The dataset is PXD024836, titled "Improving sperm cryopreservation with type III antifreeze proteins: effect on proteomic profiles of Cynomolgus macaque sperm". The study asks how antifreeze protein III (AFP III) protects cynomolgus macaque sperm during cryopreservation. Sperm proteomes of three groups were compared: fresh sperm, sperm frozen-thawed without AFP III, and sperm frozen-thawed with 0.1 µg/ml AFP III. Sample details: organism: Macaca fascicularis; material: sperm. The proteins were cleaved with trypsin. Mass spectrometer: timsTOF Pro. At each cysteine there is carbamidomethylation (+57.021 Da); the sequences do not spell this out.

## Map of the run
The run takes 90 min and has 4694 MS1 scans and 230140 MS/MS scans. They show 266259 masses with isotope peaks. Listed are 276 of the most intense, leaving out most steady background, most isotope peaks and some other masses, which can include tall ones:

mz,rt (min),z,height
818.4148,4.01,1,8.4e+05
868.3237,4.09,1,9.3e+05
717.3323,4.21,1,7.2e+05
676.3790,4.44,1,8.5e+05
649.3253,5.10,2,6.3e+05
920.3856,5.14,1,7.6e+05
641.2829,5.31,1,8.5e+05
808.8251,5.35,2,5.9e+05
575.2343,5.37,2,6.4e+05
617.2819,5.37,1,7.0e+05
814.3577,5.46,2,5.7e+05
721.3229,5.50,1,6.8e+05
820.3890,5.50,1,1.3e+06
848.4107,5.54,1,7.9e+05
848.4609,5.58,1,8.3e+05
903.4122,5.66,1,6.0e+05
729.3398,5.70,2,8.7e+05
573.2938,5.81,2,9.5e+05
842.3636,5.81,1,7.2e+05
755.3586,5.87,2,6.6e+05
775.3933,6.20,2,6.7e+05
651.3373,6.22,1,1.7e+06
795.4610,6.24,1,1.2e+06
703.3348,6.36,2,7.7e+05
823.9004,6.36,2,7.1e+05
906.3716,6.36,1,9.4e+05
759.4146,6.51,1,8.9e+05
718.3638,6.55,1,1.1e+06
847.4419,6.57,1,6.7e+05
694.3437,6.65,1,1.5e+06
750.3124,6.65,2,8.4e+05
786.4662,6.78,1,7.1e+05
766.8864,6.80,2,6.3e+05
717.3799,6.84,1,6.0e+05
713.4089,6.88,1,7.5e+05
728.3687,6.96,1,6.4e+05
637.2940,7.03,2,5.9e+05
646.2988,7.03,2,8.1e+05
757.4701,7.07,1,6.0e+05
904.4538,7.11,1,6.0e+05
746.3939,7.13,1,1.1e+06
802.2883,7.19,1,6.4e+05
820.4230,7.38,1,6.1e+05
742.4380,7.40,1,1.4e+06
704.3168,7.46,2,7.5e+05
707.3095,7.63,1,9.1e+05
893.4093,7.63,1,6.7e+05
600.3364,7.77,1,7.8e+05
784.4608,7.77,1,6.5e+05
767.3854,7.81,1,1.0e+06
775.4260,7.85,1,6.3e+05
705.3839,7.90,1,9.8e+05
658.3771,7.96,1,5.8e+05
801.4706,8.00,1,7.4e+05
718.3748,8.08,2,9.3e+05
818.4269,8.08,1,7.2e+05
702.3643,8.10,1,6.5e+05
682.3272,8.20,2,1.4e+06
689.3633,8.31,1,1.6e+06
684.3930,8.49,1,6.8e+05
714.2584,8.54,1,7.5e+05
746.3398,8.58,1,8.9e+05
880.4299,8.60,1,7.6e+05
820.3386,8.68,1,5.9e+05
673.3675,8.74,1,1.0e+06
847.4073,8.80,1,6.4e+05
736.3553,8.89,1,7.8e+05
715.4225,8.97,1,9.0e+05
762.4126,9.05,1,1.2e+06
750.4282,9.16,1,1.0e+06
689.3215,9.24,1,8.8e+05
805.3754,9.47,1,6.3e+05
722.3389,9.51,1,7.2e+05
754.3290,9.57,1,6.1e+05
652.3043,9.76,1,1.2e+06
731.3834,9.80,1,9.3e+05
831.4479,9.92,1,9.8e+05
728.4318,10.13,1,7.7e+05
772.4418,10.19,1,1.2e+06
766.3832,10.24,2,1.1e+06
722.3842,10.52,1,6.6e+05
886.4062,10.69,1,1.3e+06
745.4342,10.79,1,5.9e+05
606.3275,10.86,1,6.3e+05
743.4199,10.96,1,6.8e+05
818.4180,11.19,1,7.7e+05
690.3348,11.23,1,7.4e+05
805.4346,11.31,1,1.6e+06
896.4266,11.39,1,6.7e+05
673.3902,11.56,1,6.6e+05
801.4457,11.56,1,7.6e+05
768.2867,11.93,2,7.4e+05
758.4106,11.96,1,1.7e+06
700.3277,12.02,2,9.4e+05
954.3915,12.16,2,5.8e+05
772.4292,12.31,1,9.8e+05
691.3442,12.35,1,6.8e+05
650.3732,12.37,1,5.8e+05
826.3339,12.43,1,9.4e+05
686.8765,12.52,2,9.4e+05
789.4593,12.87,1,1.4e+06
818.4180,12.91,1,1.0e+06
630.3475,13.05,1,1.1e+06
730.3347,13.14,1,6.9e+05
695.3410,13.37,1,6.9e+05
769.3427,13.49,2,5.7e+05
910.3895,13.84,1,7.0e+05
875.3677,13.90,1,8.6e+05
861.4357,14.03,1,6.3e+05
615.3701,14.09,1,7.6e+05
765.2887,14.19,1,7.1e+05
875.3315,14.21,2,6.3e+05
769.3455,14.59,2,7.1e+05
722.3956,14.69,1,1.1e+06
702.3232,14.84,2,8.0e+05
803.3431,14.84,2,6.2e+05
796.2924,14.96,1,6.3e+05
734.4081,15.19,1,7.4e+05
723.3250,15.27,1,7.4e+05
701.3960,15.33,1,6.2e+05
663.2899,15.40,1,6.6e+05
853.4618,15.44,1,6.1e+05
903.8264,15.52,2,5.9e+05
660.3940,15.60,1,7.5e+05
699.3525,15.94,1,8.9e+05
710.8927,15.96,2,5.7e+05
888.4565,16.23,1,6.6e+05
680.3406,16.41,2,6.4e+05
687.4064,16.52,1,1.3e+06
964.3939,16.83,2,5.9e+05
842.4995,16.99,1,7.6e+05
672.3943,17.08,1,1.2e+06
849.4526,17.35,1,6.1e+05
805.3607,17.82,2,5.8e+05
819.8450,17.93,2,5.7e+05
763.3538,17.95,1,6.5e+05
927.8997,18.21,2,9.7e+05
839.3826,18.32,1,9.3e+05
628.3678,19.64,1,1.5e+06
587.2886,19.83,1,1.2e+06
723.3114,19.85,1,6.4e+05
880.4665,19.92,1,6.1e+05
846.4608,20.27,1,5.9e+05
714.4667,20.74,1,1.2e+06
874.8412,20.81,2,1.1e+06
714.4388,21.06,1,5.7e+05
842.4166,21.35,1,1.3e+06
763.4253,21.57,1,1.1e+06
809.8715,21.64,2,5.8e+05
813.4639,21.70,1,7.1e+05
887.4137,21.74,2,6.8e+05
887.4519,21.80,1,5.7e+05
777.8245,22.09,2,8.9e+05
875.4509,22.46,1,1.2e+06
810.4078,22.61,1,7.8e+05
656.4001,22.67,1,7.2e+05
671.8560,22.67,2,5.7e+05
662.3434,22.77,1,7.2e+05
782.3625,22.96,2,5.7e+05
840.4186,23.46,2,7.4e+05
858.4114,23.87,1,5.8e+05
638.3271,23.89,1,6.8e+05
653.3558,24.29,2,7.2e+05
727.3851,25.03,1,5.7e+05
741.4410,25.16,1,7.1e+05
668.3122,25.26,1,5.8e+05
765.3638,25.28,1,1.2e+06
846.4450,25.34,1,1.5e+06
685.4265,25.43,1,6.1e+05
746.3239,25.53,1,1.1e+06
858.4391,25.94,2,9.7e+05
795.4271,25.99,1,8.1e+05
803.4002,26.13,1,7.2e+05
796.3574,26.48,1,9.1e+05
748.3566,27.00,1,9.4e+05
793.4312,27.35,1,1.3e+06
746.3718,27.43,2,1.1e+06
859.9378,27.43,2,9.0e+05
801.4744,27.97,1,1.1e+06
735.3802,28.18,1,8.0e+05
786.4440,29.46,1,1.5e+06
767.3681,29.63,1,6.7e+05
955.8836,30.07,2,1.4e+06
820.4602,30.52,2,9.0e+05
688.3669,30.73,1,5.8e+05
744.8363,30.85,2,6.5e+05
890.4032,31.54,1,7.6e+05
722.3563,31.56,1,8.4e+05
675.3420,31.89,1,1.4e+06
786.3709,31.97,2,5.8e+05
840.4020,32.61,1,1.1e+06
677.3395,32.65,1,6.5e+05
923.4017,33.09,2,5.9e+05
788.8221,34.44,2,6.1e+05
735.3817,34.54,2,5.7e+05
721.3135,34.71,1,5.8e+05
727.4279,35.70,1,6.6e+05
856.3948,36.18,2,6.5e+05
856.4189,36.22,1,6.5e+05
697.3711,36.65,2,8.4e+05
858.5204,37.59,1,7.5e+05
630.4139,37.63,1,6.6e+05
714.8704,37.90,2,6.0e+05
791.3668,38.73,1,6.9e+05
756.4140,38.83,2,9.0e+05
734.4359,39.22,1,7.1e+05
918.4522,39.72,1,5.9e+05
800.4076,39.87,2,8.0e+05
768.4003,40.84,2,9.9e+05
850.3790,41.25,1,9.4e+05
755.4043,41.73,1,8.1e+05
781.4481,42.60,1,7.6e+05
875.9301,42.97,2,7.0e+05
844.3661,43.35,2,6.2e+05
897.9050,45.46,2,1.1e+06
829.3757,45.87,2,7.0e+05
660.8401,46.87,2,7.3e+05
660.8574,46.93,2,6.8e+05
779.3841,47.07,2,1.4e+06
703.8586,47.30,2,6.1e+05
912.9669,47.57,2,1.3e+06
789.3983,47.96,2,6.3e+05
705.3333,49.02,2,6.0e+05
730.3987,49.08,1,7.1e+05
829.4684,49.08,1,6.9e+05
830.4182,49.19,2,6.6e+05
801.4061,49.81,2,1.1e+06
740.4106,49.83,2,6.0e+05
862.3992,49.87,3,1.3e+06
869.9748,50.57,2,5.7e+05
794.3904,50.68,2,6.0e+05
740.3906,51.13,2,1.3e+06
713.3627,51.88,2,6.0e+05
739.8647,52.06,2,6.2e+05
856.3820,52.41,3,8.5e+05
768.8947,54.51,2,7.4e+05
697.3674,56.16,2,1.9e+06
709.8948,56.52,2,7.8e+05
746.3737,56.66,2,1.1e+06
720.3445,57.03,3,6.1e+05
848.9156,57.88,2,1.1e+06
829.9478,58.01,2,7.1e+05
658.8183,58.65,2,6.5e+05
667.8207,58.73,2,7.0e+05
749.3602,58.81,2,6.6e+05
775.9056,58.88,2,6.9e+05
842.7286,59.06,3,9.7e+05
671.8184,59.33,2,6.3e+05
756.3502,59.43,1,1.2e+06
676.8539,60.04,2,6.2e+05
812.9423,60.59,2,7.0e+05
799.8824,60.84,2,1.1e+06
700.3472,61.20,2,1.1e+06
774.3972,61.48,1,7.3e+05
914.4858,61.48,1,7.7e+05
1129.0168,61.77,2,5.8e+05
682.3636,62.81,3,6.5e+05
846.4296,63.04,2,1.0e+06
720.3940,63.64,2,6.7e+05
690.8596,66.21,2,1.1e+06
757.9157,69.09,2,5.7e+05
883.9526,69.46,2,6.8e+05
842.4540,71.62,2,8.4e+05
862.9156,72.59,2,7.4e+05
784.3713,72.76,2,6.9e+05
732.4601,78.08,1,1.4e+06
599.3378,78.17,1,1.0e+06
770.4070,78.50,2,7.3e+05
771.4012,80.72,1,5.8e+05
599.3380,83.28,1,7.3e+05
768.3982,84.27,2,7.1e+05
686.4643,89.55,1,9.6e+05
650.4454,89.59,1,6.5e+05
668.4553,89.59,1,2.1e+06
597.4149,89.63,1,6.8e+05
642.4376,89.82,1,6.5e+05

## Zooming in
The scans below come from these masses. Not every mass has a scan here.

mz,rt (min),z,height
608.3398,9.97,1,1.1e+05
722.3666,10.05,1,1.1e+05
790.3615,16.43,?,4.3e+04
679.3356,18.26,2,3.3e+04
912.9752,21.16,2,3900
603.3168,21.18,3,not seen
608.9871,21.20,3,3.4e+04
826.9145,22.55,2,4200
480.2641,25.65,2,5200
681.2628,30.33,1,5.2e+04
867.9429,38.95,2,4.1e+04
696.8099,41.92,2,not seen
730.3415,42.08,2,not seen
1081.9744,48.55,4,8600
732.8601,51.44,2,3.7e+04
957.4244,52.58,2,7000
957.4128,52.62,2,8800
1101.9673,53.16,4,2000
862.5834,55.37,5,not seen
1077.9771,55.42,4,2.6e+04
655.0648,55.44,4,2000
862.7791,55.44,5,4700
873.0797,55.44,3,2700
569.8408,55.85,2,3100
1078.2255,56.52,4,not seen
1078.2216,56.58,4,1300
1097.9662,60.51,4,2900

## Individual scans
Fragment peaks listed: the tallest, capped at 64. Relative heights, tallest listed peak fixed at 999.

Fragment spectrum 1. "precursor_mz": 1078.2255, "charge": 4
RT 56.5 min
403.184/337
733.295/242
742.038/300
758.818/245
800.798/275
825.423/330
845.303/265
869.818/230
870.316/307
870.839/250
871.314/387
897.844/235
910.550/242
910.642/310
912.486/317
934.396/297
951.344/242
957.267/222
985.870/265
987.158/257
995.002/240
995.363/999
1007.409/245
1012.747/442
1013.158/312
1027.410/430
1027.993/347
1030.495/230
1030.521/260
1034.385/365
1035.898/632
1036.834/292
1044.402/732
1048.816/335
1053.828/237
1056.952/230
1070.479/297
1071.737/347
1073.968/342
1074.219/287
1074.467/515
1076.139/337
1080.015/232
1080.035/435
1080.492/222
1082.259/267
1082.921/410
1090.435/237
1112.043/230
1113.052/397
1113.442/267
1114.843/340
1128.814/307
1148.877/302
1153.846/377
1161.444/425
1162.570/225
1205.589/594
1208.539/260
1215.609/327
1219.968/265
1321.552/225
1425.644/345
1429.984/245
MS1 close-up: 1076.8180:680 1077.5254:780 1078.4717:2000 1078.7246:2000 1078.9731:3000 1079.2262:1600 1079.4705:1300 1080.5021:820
Interpreted peaks: {"869.818": "b16^2", "870.316": "b16^2 isotope", "951.344": "b17^2", "985.870": "b18-18^2", "995.002": "y16^2", "1030.521": "y17^2", "1035.898": "b19-17^2", "1044.402": "b19^2", "1073.968": "parent-17^4", "1074.219": "parent-17^4 isotope", "1074.467": "y27^3", "1112.043": "y18^2", "1153.846": "y29^3", "1161.444": "b21^2"}
Best hit: VGDTEGEYHTASSEN(+0.98)CYSVYADQVNIDYLMNRPQNLR
Certainty: very low, 15%
Close rivals: VGDTEGEYHTASSENCYSVYADQVNIDYLMNRPQNLR picked at isotope +1 (very low, 15%)

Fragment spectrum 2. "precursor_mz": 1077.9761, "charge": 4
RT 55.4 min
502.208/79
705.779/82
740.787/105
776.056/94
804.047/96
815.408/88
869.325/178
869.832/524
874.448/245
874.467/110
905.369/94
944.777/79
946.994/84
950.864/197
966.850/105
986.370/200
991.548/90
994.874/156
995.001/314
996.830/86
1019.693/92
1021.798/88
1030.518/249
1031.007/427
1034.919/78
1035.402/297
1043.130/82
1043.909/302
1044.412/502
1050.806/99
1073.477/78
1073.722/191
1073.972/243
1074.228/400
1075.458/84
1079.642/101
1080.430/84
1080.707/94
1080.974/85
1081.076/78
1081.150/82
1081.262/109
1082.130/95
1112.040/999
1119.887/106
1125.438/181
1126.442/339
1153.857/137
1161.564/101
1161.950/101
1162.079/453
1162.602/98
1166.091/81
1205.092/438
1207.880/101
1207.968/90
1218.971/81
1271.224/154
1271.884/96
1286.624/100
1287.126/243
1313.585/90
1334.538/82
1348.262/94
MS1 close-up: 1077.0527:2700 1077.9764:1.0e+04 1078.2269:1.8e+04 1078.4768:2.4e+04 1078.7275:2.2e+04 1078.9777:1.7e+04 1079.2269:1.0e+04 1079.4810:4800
Interpreted peaks: {"502.208": "b5", "815.408": "y13-17^2", "869.325": "b16^2", "950.864": "b17^2", "995.001": "y16^2", "1030.518": "y17^2", "1034.919": "b19-18^2", "1035.402": "b19-17^2", "1043.909": "b19^2", "1044.412": "b19^2 isotope", "1073.477": "parent-18^4", "1073.722": "parent-17^4", "1073.972": "parent-17^4 isotope", "1074.228": "parent-17^4 2nd isotope", "1112.040": "y18^2", "1125.438": "b20^2", "1161.564": "y19^2", "1205.092": "y20^2", "1207.880": "y30^3", "1286.624": "y21^2", "1287.126": "y21^2 isotope", "1334.538": "b13"}
Best hit: VGDTEGEYHTASSENCYSVYADQVNIDYLMNRPQNLR
Certainty: high, 90%

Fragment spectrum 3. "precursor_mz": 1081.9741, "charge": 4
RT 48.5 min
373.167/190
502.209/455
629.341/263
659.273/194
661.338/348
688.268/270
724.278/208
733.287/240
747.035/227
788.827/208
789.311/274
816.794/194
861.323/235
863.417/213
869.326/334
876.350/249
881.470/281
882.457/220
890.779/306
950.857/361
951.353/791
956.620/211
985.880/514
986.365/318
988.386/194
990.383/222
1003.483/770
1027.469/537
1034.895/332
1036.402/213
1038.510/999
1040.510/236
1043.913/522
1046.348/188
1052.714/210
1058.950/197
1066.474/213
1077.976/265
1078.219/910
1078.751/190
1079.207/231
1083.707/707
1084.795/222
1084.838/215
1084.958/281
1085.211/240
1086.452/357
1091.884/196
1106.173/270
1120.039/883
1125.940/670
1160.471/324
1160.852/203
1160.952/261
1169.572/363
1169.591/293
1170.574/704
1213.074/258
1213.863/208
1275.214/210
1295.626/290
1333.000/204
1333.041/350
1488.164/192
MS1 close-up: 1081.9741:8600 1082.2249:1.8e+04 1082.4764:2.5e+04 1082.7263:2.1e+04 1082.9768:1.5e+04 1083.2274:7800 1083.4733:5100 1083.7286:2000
Against scan 2, this peptide measures about 15.99 Da heavier. The peaks in common include scan 2's b5, b16^2, b17^2 and b19^2. Moved by the same mass, divided by the ion's charge: that scan's y17^2 to 1038.510, y18^2 to 1120.039, y20^2 to 1213.074.
Interpreted peaks: {"373.167": "b4", "502.209": "b5", "688.268": "b7", "747.035": "y18^3", "789.311": "b15^2", "863.417": "y21^3", "869.326": "b16^2", "950.857": "b17^2", "951.353": "b17^2 isotope", "988.386": "b9", "1034.895": "b19-18^2", "1038.510": "y17^2", "1043.913": "b19^2", "1120.039": "y18^2", "1160.471": "b11", "1160.952": "b21^2", "1169.591": "y19^2", "1213.074": "y20^2", "1275.214": "y32^3"}
Best hit: VGDTEGEYHTASSENCYSVYADQVNIDYLM(+15.99)NRPQNLR
Certainty: high, 90%

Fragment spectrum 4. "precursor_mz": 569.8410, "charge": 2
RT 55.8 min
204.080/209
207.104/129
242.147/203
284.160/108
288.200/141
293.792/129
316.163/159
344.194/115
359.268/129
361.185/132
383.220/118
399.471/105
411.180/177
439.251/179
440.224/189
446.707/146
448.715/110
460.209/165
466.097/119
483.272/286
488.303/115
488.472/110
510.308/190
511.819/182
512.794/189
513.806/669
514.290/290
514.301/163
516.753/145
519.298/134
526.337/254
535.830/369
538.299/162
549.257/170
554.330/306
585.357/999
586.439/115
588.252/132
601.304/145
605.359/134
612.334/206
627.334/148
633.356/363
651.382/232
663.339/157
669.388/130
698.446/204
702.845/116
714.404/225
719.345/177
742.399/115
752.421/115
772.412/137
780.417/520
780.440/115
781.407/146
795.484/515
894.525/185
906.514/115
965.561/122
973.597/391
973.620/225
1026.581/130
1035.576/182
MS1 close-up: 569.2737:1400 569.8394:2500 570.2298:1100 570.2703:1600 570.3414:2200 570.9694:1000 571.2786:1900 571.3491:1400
Interpreted peaks: {"344.194": "b3", "359.268": "y3", "439.251": "PEIV internal", "488.303": "y4", "526.337": "a5", "554.330": "b5", "585.357": "y5", "651.382": "b6", "698.446": "y6", "780.440": "b7", "795.484": "y7"}
Best hit: LFT(-18.01)PLPEIVK
Certainty: high, 85%

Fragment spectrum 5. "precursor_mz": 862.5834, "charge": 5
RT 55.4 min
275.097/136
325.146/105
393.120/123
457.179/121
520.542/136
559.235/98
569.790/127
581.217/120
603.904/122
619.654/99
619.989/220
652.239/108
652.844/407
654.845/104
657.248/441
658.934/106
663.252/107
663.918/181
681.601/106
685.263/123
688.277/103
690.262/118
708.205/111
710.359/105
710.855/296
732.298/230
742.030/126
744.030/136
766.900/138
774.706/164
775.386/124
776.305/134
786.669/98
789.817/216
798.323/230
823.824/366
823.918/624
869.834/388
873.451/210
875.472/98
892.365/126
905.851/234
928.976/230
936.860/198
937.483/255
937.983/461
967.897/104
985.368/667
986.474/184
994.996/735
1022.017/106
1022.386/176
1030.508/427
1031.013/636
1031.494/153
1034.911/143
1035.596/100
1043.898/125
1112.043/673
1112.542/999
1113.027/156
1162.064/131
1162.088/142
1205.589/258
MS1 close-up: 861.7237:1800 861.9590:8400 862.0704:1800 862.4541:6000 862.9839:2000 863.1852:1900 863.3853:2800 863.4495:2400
The same neutral mass as scan 2, at another charge and at about the same time. Shared peaks include scan 2's b19^2, y16^2, y17^2 and y18^2.
Interpreted peaks: {"559.235": "b6", "652.844": "y10^2", "688.277": "b7", "710.359": "y11^2", "732.298": "b14^2", "766.900": "y12^2", "823.918": "y13^2", "873.451": "y14^2", "928.976": "y15-17^2", "937.483": "y15^2", "937.983": "y15^2 isotope", "985.368": "b18-18^2", "986.474": "y16-17^2", "994.996": "y16^2", "1022.017": "y17-17^2", "1030.508": "y17^2", "1031.013": "y17^2 isotope", "1034.911": "b19-18^2", "1043.898": "b19^2", "1112.043": "y18^2", "1112.542": "y18^2 isotope"}
Best hit: VGDTEGEYHTASSENCYSVYADQVNIDYLMNRPQNLR
Certainty: high, 90%

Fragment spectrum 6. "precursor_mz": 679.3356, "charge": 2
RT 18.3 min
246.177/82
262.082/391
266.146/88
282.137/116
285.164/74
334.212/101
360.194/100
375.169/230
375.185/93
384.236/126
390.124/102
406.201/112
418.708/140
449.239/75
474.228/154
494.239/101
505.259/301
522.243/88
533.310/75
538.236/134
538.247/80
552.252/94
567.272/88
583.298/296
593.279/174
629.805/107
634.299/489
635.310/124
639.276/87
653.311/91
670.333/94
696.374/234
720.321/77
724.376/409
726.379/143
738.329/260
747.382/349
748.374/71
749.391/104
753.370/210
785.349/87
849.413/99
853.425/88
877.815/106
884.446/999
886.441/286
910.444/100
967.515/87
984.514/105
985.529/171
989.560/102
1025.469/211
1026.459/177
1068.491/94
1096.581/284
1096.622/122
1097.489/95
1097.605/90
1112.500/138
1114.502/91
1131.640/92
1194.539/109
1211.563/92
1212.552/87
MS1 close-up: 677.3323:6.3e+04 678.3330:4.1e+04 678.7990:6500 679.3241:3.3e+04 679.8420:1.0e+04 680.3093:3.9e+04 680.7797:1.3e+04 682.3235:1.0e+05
Interpreted peaks: {"246.177": "y2", "262.082": "b2", "375.169": "b3", "474.228": "b4", "505.259": "y5", "593.279": "b5-18", "634.299": "y6", "670.333": "parent-18^2", "724.376": "b6", "747.382": "y7", "853.425": "b7", "884.446": "y8", "910.444": "b8", "1025.469": "b9", "1096.581": "y10", "1112.500": "b10", "1211.563": "b11"}
Best hit: TCLVHIEGDSVK
Certainty: very high, 99%

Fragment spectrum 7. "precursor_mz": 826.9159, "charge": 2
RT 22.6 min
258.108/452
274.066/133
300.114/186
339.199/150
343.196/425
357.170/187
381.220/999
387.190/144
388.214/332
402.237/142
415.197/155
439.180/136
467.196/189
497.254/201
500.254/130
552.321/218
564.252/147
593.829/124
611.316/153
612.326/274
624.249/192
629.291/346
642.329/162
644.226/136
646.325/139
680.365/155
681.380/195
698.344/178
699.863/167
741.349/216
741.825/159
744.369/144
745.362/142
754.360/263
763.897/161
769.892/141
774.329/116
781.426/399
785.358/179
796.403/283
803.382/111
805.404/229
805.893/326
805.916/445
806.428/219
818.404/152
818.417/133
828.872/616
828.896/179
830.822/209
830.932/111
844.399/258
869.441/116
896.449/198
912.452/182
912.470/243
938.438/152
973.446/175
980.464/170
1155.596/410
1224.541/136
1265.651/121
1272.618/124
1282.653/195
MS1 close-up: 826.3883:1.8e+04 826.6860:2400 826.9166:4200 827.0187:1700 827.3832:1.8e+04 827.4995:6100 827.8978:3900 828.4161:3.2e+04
Interpreted peaks: {"258.108": "b3", "381.220": "y3", "552.321": "y4", "612.326": "b6", "745.362": "b13-17^2", "781.426": "y6", "818.417": "parent-17^2", "912.470": "y7", "973.446": "b9", "1265.651": "y10-17", "1272.618": "b11", "1282.653": "y10"}
Best hit: AADLQLEMTQK(+43.01)PHK
Certainty: high, 90%

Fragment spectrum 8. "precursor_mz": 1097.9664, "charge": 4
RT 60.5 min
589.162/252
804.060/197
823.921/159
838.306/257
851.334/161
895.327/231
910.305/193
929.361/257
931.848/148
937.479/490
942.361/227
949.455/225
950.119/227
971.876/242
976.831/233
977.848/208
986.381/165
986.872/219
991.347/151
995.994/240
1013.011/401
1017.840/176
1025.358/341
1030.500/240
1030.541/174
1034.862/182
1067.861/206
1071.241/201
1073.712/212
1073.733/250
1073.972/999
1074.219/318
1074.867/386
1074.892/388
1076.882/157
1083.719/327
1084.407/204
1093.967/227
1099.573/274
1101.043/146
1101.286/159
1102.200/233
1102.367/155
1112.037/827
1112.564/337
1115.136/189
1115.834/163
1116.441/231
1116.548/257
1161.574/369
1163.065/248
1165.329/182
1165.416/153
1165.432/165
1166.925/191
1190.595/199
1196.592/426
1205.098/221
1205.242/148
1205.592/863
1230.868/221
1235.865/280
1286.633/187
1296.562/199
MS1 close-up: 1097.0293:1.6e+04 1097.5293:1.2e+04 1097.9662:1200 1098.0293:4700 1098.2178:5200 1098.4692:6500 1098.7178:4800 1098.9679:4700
Interpreted peaks: {"823.921": "y13^2", "851.334": "b8", "937.479": "y15^2", "949.455": "y23^3", "1025.358": "b18-18^2", "1030.541": "y17^2", "1074.892": "b19-18^2", "1112.037": "y18^2", "1116.441": "b20-98^2", "1161.574": "y19^2", "1165.432": "b20^2", "1196.592": "y20-17^2", "1205.098": "y20^2", "1286.633": "y21^2", "1296.562": "y32^3"}
Best hit: VGDTEGEYHTAS(+79.97)SENCYSVYADQVNIDYLMNRPQNLR
Certainty: very low, 30%
Close rivals: VGDTEGEYHTASS(+79.97)ENCYSVYADQVNIDYLMNRPQNLR (very low, 20%); VGDT(+79.97)EGEYHTASSENCYSVYADQVNIDYLMNRPQNLR (very low, 10%); VGDTEGEYHT(+79.97)ASSENCYSVYADQVNIDYLMNRPQNLR (very low, 10%)

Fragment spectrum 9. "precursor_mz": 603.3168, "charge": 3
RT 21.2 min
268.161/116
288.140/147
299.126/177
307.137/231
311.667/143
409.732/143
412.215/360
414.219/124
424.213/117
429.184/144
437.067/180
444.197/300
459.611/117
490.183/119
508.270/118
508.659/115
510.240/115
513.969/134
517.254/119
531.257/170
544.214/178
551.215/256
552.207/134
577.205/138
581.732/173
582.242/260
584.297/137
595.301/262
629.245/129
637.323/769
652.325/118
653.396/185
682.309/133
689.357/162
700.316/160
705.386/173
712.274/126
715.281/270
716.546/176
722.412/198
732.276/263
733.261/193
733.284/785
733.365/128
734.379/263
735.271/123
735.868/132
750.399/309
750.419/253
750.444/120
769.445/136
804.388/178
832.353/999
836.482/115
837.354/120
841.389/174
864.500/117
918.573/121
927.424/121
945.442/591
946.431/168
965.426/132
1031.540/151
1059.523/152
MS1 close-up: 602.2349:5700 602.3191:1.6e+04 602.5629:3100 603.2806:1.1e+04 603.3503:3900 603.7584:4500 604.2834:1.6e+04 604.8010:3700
Interpreted peaks: {"307.137": "y2", "412.215": "PSNI internal", "444.197": "y3", "637.323": "b6", "715.281": "y6-18", "722.412": "a7", "733.284": "y6", "750.399": "b7", "832.353": "y7", "927.424": "y8-18", "945.442": "y8"}
Best hit: N(-17.03)LKPSNIILVSSDHCK
Certainty: very low, 20%
Close rivals: NLKPSN(-17.03)IILVSSDHCK (very low, 20%)

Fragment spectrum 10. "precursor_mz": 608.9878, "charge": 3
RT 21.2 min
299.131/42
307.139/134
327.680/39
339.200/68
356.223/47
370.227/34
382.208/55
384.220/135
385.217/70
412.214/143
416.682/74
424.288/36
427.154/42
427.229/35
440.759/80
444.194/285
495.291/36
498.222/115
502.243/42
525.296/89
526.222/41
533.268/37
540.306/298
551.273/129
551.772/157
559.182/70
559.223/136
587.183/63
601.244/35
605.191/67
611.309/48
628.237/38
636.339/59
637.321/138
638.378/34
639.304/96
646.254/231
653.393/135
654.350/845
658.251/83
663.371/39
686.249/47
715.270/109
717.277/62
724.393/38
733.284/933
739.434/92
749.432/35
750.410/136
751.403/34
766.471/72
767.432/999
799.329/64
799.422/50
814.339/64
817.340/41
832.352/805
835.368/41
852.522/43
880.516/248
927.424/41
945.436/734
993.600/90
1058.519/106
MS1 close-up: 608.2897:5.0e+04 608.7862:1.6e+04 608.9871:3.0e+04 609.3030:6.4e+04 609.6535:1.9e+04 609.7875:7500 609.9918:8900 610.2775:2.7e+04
Interpreted peaks: {"299.131": "PSN internal", "307.139": "y2", "327.680": "b6^2", "339.200": "b3-17", "356.223": "b3", "384.220": "b7^2", "412.214": "PSNI internal", "416.682": "y7^2", "427.154": "SSDH internal", "440.759": "b8^2", "444.194": "y3", "525.296": "PSNII internal", "540.306": "b5", "559.223": "y4", "628.237": "y5-18", "636.339": "b6-18", "637.321": "b6-17", "638.378": "PSNIIL internal", "646.254": "y5", "654.350": "b6", "715.270": "y6-18", "733.284": "y6", "739.434": "a7", "750.410": "b7-17", "751.403": "b14-17^2", "767.432": "b7", "814.339": "y7-18", "832.352": "y7", "852.522": "a8", "880.516": "b8", "927.424": "y8-18", "945.436": "y8", "993.600": "b9", "1058.519": "y9"}
Best hit: NLKPSNIILVSSDHCK
Certainty: very high, 99%

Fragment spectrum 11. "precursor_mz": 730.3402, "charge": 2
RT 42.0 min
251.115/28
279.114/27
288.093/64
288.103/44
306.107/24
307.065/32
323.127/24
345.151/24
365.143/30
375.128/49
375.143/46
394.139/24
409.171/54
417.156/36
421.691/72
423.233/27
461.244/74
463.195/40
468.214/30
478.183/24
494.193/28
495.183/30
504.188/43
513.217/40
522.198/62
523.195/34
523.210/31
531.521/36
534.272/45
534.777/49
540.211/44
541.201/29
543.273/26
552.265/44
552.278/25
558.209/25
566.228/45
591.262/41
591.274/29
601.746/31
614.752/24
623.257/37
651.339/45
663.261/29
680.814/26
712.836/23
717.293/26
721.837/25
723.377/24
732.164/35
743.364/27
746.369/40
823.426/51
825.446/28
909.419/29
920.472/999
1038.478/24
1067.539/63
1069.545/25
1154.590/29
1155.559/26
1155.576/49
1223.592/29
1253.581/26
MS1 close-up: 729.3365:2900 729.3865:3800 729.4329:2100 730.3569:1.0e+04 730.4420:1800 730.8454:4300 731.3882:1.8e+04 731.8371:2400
Interpreted peaks: {"288.103": "b3-18", "306.107": "b3", "375.128": "b4-18", "409.171": "SSSF internal", "423.233": "y3", "522.198": "b5-18", "534.272": "y9^2", "534.777": "y9^2 isotope", "540.211": "b5", "552.278": "y4", "651.339": "y5", "721.837": "parent-17^2", "823.426": "y7", "920.472": "y8", "1067.539": "y9", "1154.590": "y10", "1223.592": "y11-18"}
Best hit: MSSSFPTAVETFR
Certainty: very high, 99%

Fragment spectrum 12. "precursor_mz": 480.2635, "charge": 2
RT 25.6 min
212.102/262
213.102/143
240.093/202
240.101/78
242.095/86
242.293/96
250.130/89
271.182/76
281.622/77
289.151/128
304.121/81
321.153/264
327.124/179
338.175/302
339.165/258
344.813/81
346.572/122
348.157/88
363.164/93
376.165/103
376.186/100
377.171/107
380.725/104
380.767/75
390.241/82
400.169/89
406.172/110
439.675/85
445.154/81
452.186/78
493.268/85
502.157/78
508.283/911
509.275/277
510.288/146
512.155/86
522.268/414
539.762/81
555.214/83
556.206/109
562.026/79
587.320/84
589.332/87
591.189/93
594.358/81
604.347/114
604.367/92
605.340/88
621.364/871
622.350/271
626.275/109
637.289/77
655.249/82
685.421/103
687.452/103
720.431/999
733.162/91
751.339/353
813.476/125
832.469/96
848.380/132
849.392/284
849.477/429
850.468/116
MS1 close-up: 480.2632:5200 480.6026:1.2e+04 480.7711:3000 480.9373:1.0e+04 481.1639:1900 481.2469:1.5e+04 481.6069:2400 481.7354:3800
Interpreted peaks: {"212.102": "a2", "240.101": "b2", "321.153": "b3-18", "338.175": "y2", "339.165": "b3", "508.283": "y4", "509.275": "b5", "594.358": "a6", "604.347": "b6-18", "621.364": "y5", "622.350": "b6", "720.431": "y6"}
Best hit: QE(-18.01)VLGLYR
Certainty: moderate, 65%

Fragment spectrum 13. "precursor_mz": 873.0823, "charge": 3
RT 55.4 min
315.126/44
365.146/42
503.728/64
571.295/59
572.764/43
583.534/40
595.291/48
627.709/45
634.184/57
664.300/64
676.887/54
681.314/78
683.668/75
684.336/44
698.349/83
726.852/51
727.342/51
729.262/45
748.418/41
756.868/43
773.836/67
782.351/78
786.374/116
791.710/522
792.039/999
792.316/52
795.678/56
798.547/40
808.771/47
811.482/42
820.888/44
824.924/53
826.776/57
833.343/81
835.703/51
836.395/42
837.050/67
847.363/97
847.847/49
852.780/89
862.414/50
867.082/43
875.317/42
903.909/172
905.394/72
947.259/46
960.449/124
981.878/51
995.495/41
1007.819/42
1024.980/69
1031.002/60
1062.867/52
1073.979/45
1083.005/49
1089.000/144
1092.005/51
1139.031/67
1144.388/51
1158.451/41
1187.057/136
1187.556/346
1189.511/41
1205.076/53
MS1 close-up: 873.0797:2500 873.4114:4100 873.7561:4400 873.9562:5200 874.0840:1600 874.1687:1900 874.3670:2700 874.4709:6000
Interpreted peaks: {"503.728": "y8^2", "681.314": "y5", "698.349": "b6", "791.710": "y19^3", "792.039": "y19^3 isotope", "847.363": "y13^2", "867.082": "parent-18^3", "903.909": "y14^2", "905.394": "y7", "960.449": "y15^2", "1089.000": "y17^2", "1187.057": "y19^2", "1187.556": "y19^2 isotope"}
Best hit: LMPVEQLLMYQQHTSHYDLDR
Certainty: high, 90%

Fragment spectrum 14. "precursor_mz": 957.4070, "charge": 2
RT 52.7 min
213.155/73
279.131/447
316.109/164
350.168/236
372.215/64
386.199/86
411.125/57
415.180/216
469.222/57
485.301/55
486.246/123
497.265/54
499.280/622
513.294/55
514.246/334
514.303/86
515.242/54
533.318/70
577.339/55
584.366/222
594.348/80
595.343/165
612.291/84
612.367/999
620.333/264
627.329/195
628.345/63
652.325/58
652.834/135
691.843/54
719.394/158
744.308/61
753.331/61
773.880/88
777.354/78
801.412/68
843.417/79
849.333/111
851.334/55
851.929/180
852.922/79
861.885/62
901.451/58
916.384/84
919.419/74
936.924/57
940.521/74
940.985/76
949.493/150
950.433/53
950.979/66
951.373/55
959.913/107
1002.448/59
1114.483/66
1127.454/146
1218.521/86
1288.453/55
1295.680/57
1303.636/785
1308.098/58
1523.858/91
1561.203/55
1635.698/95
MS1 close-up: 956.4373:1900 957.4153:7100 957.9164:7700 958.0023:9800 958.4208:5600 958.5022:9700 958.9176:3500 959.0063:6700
Interpreted peaks: {"279.131": "y2", "316.109": "b3", "350.168": "y3", "415.180": "b4", "514.246": "b5", "627.329": "b6", "1002.448": "b10", "1127.454": "y11", "1218.521": "b12", "1635.698": "b16"}
Best hit: DAEVVLCGGTESMSQAPY
Certainty: very high, 99%

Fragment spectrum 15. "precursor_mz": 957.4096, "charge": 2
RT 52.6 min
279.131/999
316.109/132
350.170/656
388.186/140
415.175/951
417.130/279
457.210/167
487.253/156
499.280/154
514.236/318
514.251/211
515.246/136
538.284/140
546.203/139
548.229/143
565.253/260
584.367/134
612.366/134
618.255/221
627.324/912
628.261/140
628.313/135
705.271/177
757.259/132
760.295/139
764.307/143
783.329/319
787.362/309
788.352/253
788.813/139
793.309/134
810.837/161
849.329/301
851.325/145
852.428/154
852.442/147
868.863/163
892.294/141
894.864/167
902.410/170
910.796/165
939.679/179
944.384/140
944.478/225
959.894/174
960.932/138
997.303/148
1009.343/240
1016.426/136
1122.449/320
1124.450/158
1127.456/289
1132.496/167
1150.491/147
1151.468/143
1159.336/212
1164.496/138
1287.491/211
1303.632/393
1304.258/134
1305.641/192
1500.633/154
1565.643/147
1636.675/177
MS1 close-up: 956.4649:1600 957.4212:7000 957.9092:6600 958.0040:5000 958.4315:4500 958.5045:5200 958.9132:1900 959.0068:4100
The same precursor as scan 14 and at about the same time. Recurring here: scan 14's b3, b4, b5, b6, y2, y3 and y11.
Interpreted peaks: {"279.131": "y2", "316.109": "b3", "350.170": "y3", "415.175": "b4", "514.251": "b5", "548.229": "y5-17", "565.253": "y5", "627.324": "b6", "783.329": "y7", "787.362": "b7", "1127.456": "y11", "1287.491": "y12"}
Best hit: DAEVVLCGGTESMSQAPY
Certainty: very high, 99%

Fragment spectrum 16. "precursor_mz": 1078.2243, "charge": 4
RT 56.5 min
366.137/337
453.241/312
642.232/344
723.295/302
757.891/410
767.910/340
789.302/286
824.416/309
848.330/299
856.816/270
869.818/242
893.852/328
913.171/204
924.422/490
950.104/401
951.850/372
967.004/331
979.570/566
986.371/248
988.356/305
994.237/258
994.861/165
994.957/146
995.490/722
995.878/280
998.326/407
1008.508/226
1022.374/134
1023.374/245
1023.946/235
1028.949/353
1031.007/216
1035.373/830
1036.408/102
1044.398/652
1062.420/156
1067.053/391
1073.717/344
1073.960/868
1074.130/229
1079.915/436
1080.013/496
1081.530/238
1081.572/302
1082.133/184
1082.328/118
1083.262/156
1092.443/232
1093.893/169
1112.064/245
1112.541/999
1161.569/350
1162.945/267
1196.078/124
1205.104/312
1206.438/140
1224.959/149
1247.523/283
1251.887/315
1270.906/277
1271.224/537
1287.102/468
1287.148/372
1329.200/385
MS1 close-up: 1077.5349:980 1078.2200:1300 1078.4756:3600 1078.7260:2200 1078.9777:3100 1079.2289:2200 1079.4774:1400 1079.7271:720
Interpreted peaks: {"453.241": "PQNL internal", "723.295": "b14-18^2", "824.416": "y13^2", "995.490": "y16^2", "1031.007": "y17^2", "1073.717": "parent-18^4", "1073.960": "parent-17^4", "1112.541": "y18^2", "1247.523": "b12"}
Best hit: VGDTEGEYHTASSENCYSVYADQVNIDYLMN(+0.98)RPQNLR
Certainty: very low, 20%
Close rivals: VGDTEGEYHTASSENCYSVYADQVN(+0.98)IDYLMNRPQNLR (very low, 15%); VGDTEGEYHTASSENCYSVYADQVNIDYLMNRPQN(+0.98)LR (very low, 10%); VGDTEGEYHTASSENCYSVYADQVNIDYLMNRPQ(+0.98)NLR (very low, 5%)

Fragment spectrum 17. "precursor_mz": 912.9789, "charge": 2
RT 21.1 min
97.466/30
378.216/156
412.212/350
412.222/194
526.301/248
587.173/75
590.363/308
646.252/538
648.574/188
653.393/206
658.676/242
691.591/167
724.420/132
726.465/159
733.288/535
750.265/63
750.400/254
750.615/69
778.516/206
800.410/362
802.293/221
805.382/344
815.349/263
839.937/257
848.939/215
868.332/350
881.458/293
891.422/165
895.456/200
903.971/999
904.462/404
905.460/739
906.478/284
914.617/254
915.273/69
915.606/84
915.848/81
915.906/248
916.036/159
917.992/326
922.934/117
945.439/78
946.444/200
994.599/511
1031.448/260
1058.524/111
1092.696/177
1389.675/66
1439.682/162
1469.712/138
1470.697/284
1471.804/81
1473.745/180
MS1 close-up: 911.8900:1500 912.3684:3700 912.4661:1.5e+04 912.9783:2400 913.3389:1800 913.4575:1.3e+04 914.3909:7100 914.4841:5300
Same neutral mass as scan 10, in a different charge state and at about the same time. The peaks in common include scan 10's y5, y6, y8 and y9.
Interpreted peaks: {"590.363": "b11^2", "646.252": "y5", "733.288": "y6", "750.400": "b7-17", "815.349": "y7-17", "839.937": "b15^2", "903.971": "parent-18^2", "904.462": "parent-17^2", "945.439": "y8", "1058.524": "y9", "1092.696": "b10", "1469.712": "y13"}
Best hit: NLKPSNIILVSSDHCK
Certainty: high, 90%

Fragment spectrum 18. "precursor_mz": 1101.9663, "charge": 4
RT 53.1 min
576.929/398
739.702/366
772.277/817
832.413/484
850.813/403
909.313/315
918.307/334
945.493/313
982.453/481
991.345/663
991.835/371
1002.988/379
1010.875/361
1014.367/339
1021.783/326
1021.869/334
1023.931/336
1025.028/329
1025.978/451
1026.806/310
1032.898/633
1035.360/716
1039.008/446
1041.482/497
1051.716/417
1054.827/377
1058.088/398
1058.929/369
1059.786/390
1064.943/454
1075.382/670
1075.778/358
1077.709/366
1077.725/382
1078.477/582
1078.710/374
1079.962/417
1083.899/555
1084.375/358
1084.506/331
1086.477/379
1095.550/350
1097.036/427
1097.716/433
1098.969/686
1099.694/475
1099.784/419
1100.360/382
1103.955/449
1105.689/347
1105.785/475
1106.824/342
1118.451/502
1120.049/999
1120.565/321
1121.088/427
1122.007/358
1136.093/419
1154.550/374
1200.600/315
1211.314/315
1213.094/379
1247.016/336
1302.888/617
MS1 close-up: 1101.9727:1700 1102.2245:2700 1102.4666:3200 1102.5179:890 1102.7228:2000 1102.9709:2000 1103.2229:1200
Interpreted peaks: {"772.277": "b14^2", "909.313": "b16^2", "945.493": "y15^2", "1002.988": "y16^2", "1026.806": "y25^3", "1075.382": "b19-17^2", "1083.899": "b19^2", "1097.716": "parent-17^4", "1120.049": "y18^2", "1213.094": "y20^2"}
Best hit: VGDTEGEY(+79.97)HTASSENCYSVYADQVNIDYLM(+15.99)NRPQNLR
Certainty: very low, 25%
Close rivals: VGDTEGEYHTAS(+79.97)SENCYSVYADQVNIDYLM(+15.99)NRPQNLR (very low, 10%); VGDTEGEYHTASS(+79.97)ENCYSVYADQVNIDYLM(+15.99)NRPQNLR (very low, 5%); VGDT(+79.97)EGEYHTASSENCYSVYADQVNIDYLM(+15.99)NRPQNLR (very low, 5%)

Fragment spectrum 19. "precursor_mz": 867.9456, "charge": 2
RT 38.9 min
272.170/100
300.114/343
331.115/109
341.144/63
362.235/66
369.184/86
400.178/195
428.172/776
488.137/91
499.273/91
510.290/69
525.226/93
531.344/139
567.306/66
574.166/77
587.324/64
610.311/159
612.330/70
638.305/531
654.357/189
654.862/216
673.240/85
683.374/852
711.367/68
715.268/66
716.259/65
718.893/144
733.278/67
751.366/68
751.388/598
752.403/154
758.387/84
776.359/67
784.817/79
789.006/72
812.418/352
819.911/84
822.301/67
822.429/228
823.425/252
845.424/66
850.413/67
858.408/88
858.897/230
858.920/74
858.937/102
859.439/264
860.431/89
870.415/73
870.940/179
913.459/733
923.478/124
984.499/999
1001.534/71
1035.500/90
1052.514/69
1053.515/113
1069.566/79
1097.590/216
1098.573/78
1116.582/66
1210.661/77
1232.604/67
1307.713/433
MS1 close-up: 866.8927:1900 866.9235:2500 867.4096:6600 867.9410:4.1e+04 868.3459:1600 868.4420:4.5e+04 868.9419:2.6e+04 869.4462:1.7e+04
Interpreted peaks: {"272.170": "y2", "300.114": "b3", "369.184": "y3-17", "400.178": "a4", "428.172": "b4", "525.226": "b5", "610.311": "a6", "638.305": "b6", "654.357": "y12^2", "654.862": "y12^2 isotope", "683.374": "y6", "751.388": "b7", "812.418": "y7", "822.429": "b8", "858.937": "parent-18^2", "859.439": "parent-17^2", "913.459": "y8", "923.478": "b9", "984.499": "y9", "1035.500": "b10-17", "1052.514": "b10", "1097.590": "y10", "1210.661": "y11", "1307.713": "y12"}
Best hit: PSDQPLLATEPSLNPR
Certainty: very high, 99%

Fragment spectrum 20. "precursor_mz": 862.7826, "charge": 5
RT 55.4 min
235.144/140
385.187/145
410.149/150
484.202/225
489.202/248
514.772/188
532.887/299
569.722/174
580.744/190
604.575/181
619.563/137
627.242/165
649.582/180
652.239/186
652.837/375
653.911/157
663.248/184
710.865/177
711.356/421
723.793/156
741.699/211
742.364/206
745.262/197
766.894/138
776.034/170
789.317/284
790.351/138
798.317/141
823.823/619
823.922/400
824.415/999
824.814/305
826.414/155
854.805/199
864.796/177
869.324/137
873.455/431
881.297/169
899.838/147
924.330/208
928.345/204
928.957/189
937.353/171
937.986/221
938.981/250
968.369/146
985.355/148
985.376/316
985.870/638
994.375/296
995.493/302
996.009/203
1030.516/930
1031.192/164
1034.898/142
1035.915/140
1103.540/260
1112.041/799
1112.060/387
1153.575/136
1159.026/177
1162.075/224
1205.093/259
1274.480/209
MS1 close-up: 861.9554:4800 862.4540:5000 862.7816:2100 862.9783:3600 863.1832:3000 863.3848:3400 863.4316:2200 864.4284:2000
Interpreted peaks: {"484.202": "b5-18", "514.772": "y8^2", "580.744": "b11^2", "652.837": "y10^2", "741.699": "y18^3", "766.894": "y12^2", "789.317": "b15^2", "823.922": "y13^2", "869.324": "b16^2", "873.455": "y14^2", "928.957": "y15-17^2", "985.376": "b18-18^2", "985.870": "b18-17^2", "994.375": "b18^2", "1030.516": "y17^2", "1034.898": "b19-18^2", "1103.540": "y18-17^2", "1112.060": "y18^2", "1205.093": "y20^2"}
Best hit: VGDTEGEYHTASSENCYSVYADQVNIDYLMNRPQNLR picked at isotope +1
Certainty: high, 90%

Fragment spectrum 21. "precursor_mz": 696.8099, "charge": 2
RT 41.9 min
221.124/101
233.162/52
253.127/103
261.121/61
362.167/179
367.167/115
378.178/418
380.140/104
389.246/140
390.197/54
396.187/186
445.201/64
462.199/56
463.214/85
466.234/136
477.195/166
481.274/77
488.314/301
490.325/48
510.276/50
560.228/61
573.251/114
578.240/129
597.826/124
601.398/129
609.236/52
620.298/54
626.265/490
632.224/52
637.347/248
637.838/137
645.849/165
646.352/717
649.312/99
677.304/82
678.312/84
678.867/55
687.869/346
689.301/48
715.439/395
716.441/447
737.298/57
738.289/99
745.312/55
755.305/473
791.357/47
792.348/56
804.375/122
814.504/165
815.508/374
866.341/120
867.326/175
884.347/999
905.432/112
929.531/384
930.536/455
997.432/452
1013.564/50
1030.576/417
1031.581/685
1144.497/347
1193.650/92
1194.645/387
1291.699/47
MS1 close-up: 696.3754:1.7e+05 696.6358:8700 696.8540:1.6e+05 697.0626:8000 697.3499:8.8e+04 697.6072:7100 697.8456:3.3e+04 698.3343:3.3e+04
Interpreted peaks: {"221.124": "a2", "253.127": "y2", "367.167": "y3", "378.178": "b3-18", "390.197": "FIE internal", "396.187": "b3", "466.234": "y4", "609.236": "y5-17", "620.298": "b5-18", "626.265": "y5", "737.298": "y6-18", "755.305": "y6", "866.341": "y7-18", "867.326": "y7-17", "884.347": "y7", "997.432": "y8", "1144.497": "y9"}
Best hit: FTFIEECVNPH
Certainty: very high, 99%

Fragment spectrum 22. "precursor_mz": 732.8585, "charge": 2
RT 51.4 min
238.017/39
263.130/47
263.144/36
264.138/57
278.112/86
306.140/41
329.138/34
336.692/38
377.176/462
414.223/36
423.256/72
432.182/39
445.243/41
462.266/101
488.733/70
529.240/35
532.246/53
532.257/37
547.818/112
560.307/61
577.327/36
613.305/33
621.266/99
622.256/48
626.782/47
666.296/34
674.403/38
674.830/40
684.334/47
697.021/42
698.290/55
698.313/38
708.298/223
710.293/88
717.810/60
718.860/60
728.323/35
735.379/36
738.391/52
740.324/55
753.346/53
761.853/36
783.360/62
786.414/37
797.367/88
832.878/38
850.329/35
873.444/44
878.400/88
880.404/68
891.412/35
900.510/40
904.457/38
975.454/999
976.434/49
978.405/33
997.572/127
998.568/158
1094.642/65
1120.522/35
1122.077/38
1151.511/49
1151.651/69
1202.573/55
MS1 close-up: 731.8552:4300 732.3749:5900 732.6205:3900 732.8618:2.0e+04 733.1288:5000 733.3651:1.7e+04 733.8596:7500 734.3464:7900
Interpreted peaks: {"278.112": "YN internal", "377.176": "b3", "621.266": "y5", "708.298": "y6", "878.400": "y8", "975.454": "y9", "1202.573": "y11"}
Best hit: VYNIPGISPDMMK
Certainty: very high, 99%

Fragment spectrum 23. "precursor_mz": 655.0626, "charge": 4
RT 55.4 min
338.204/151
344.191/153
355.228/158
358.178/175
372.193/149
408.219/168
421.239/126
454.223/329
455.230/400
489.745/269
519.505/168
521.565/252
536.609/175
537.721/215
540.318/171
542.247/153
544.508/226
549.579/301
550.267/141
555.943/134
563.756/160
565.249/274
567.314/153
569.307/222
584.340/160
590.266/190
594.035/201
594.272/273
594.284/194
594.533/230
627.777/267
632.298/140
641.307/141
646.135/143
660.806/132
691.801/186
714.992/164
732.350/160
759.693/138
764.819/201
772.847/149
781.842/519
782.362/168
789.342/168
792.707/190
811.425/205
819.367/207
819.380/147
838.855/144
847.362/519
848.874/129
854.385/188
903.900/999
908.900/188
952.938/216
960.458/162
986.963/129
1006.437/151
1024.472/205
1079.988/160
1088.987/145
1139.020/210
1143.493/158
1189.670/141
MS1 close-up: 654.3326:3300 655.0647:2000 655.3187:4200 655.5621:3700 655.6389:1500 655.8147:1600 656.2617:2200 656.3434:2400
Same neutral mass as scan 13, at another charge and at about the same time. Shared peaks include that scan's y13^2, y14^2, y15^2 and y17^2.
Interpreted peaks: {"355.228": "QLL internal", "454.223": "PVEQ internal", "521.565": "y12^3", "565.249": "y13^3", "627.777": "y10-17^2", "691.801": "y11-17^2", "772.847": "y12-18^2", "781.842": "y12^2", "811.425": "b7", "838.855": "y13-17^2", "847.362": "y13^2", "903.900": "y14^2", "960.458": "y15^2", "1006.437": "y8", "1024.472": "y16^2", "1079.988": "y17-18^2", "1088.987": "y17^2", "1143.493": "y9"}
Best hit: LMPVEQLLMYQQHTSHYDLDR
Certainty: high, 90%

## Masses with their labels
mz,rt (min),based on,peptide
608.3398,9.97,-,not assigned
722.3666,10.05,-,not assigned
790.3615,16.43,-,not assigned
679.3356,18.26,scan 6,TCLVHIEGDSVK
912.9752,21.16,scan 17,NLKPSNIILVSSDHCK
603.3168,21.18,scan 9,N(-17.03)LKPSNIILVSSDHCK (only a guess)
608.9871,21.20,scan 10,NLKPSNIILVSSDHCK
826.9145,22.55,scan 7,AADLQLEMTQK(+43.01)PHK
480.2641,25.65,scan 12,QE(-18.01)VLGLYR (uncertain)
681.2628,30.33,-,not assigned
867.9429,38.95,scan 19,PSDQPLLATEPSLNPR
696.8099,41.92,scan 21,FTFIEECVNPH
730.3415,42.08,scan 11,MSSSFPTAVETFR
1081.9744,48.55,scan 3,VGDTEGEYHTASSENCYSVYADQVNIDYLM(+15.99)NRPQNLR
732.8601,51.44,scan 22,VYNIPGISPDMMK
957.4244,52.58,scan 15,DAEVVLCGGTESMSQAPY
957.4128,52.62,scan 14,DAEVVLCGGTESMSQAPY
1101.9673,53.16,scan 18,VGDTEGEY(+79.97)HTASSENCYSVYADQVNIDYLM(+15.99)NRPQNLR (only a guess)
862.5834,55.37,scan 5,VGDTEGEYHTASSENCYSVYADQVNIDYLMNRPQNLR
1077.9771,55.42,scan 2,VGDTEGEYHTASSENCYSVYADQVNIDYLMNRPQNLR
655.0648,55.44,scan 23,LMPVEQLLMYQQHTSHYDLDR
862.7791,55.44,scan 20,VGDTEGEYHTASSENCYSVYADQVNIDYLMNRPQNLR picked at isotope +1
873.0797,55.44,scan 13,LMPVEQLLMYQQHTSHYDLDR
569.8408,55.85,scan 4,LFT(-18.01)PLPEIVK
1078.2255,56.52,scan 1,VGDTEGEYHTASSEN(+0.98)CYSVYADQVNIDYLMNRPQNLR (only a guess)
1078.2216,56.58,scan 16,VGDTEGEYHTASSENCYSVYADQVNIDYLMN(+0.98)RPQNLR (only a guess)
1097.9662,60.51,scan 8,VGDTEGEYHTAS(+79.97)SENCYSVYADQVNIDYLMNRPQNLR (only a guess)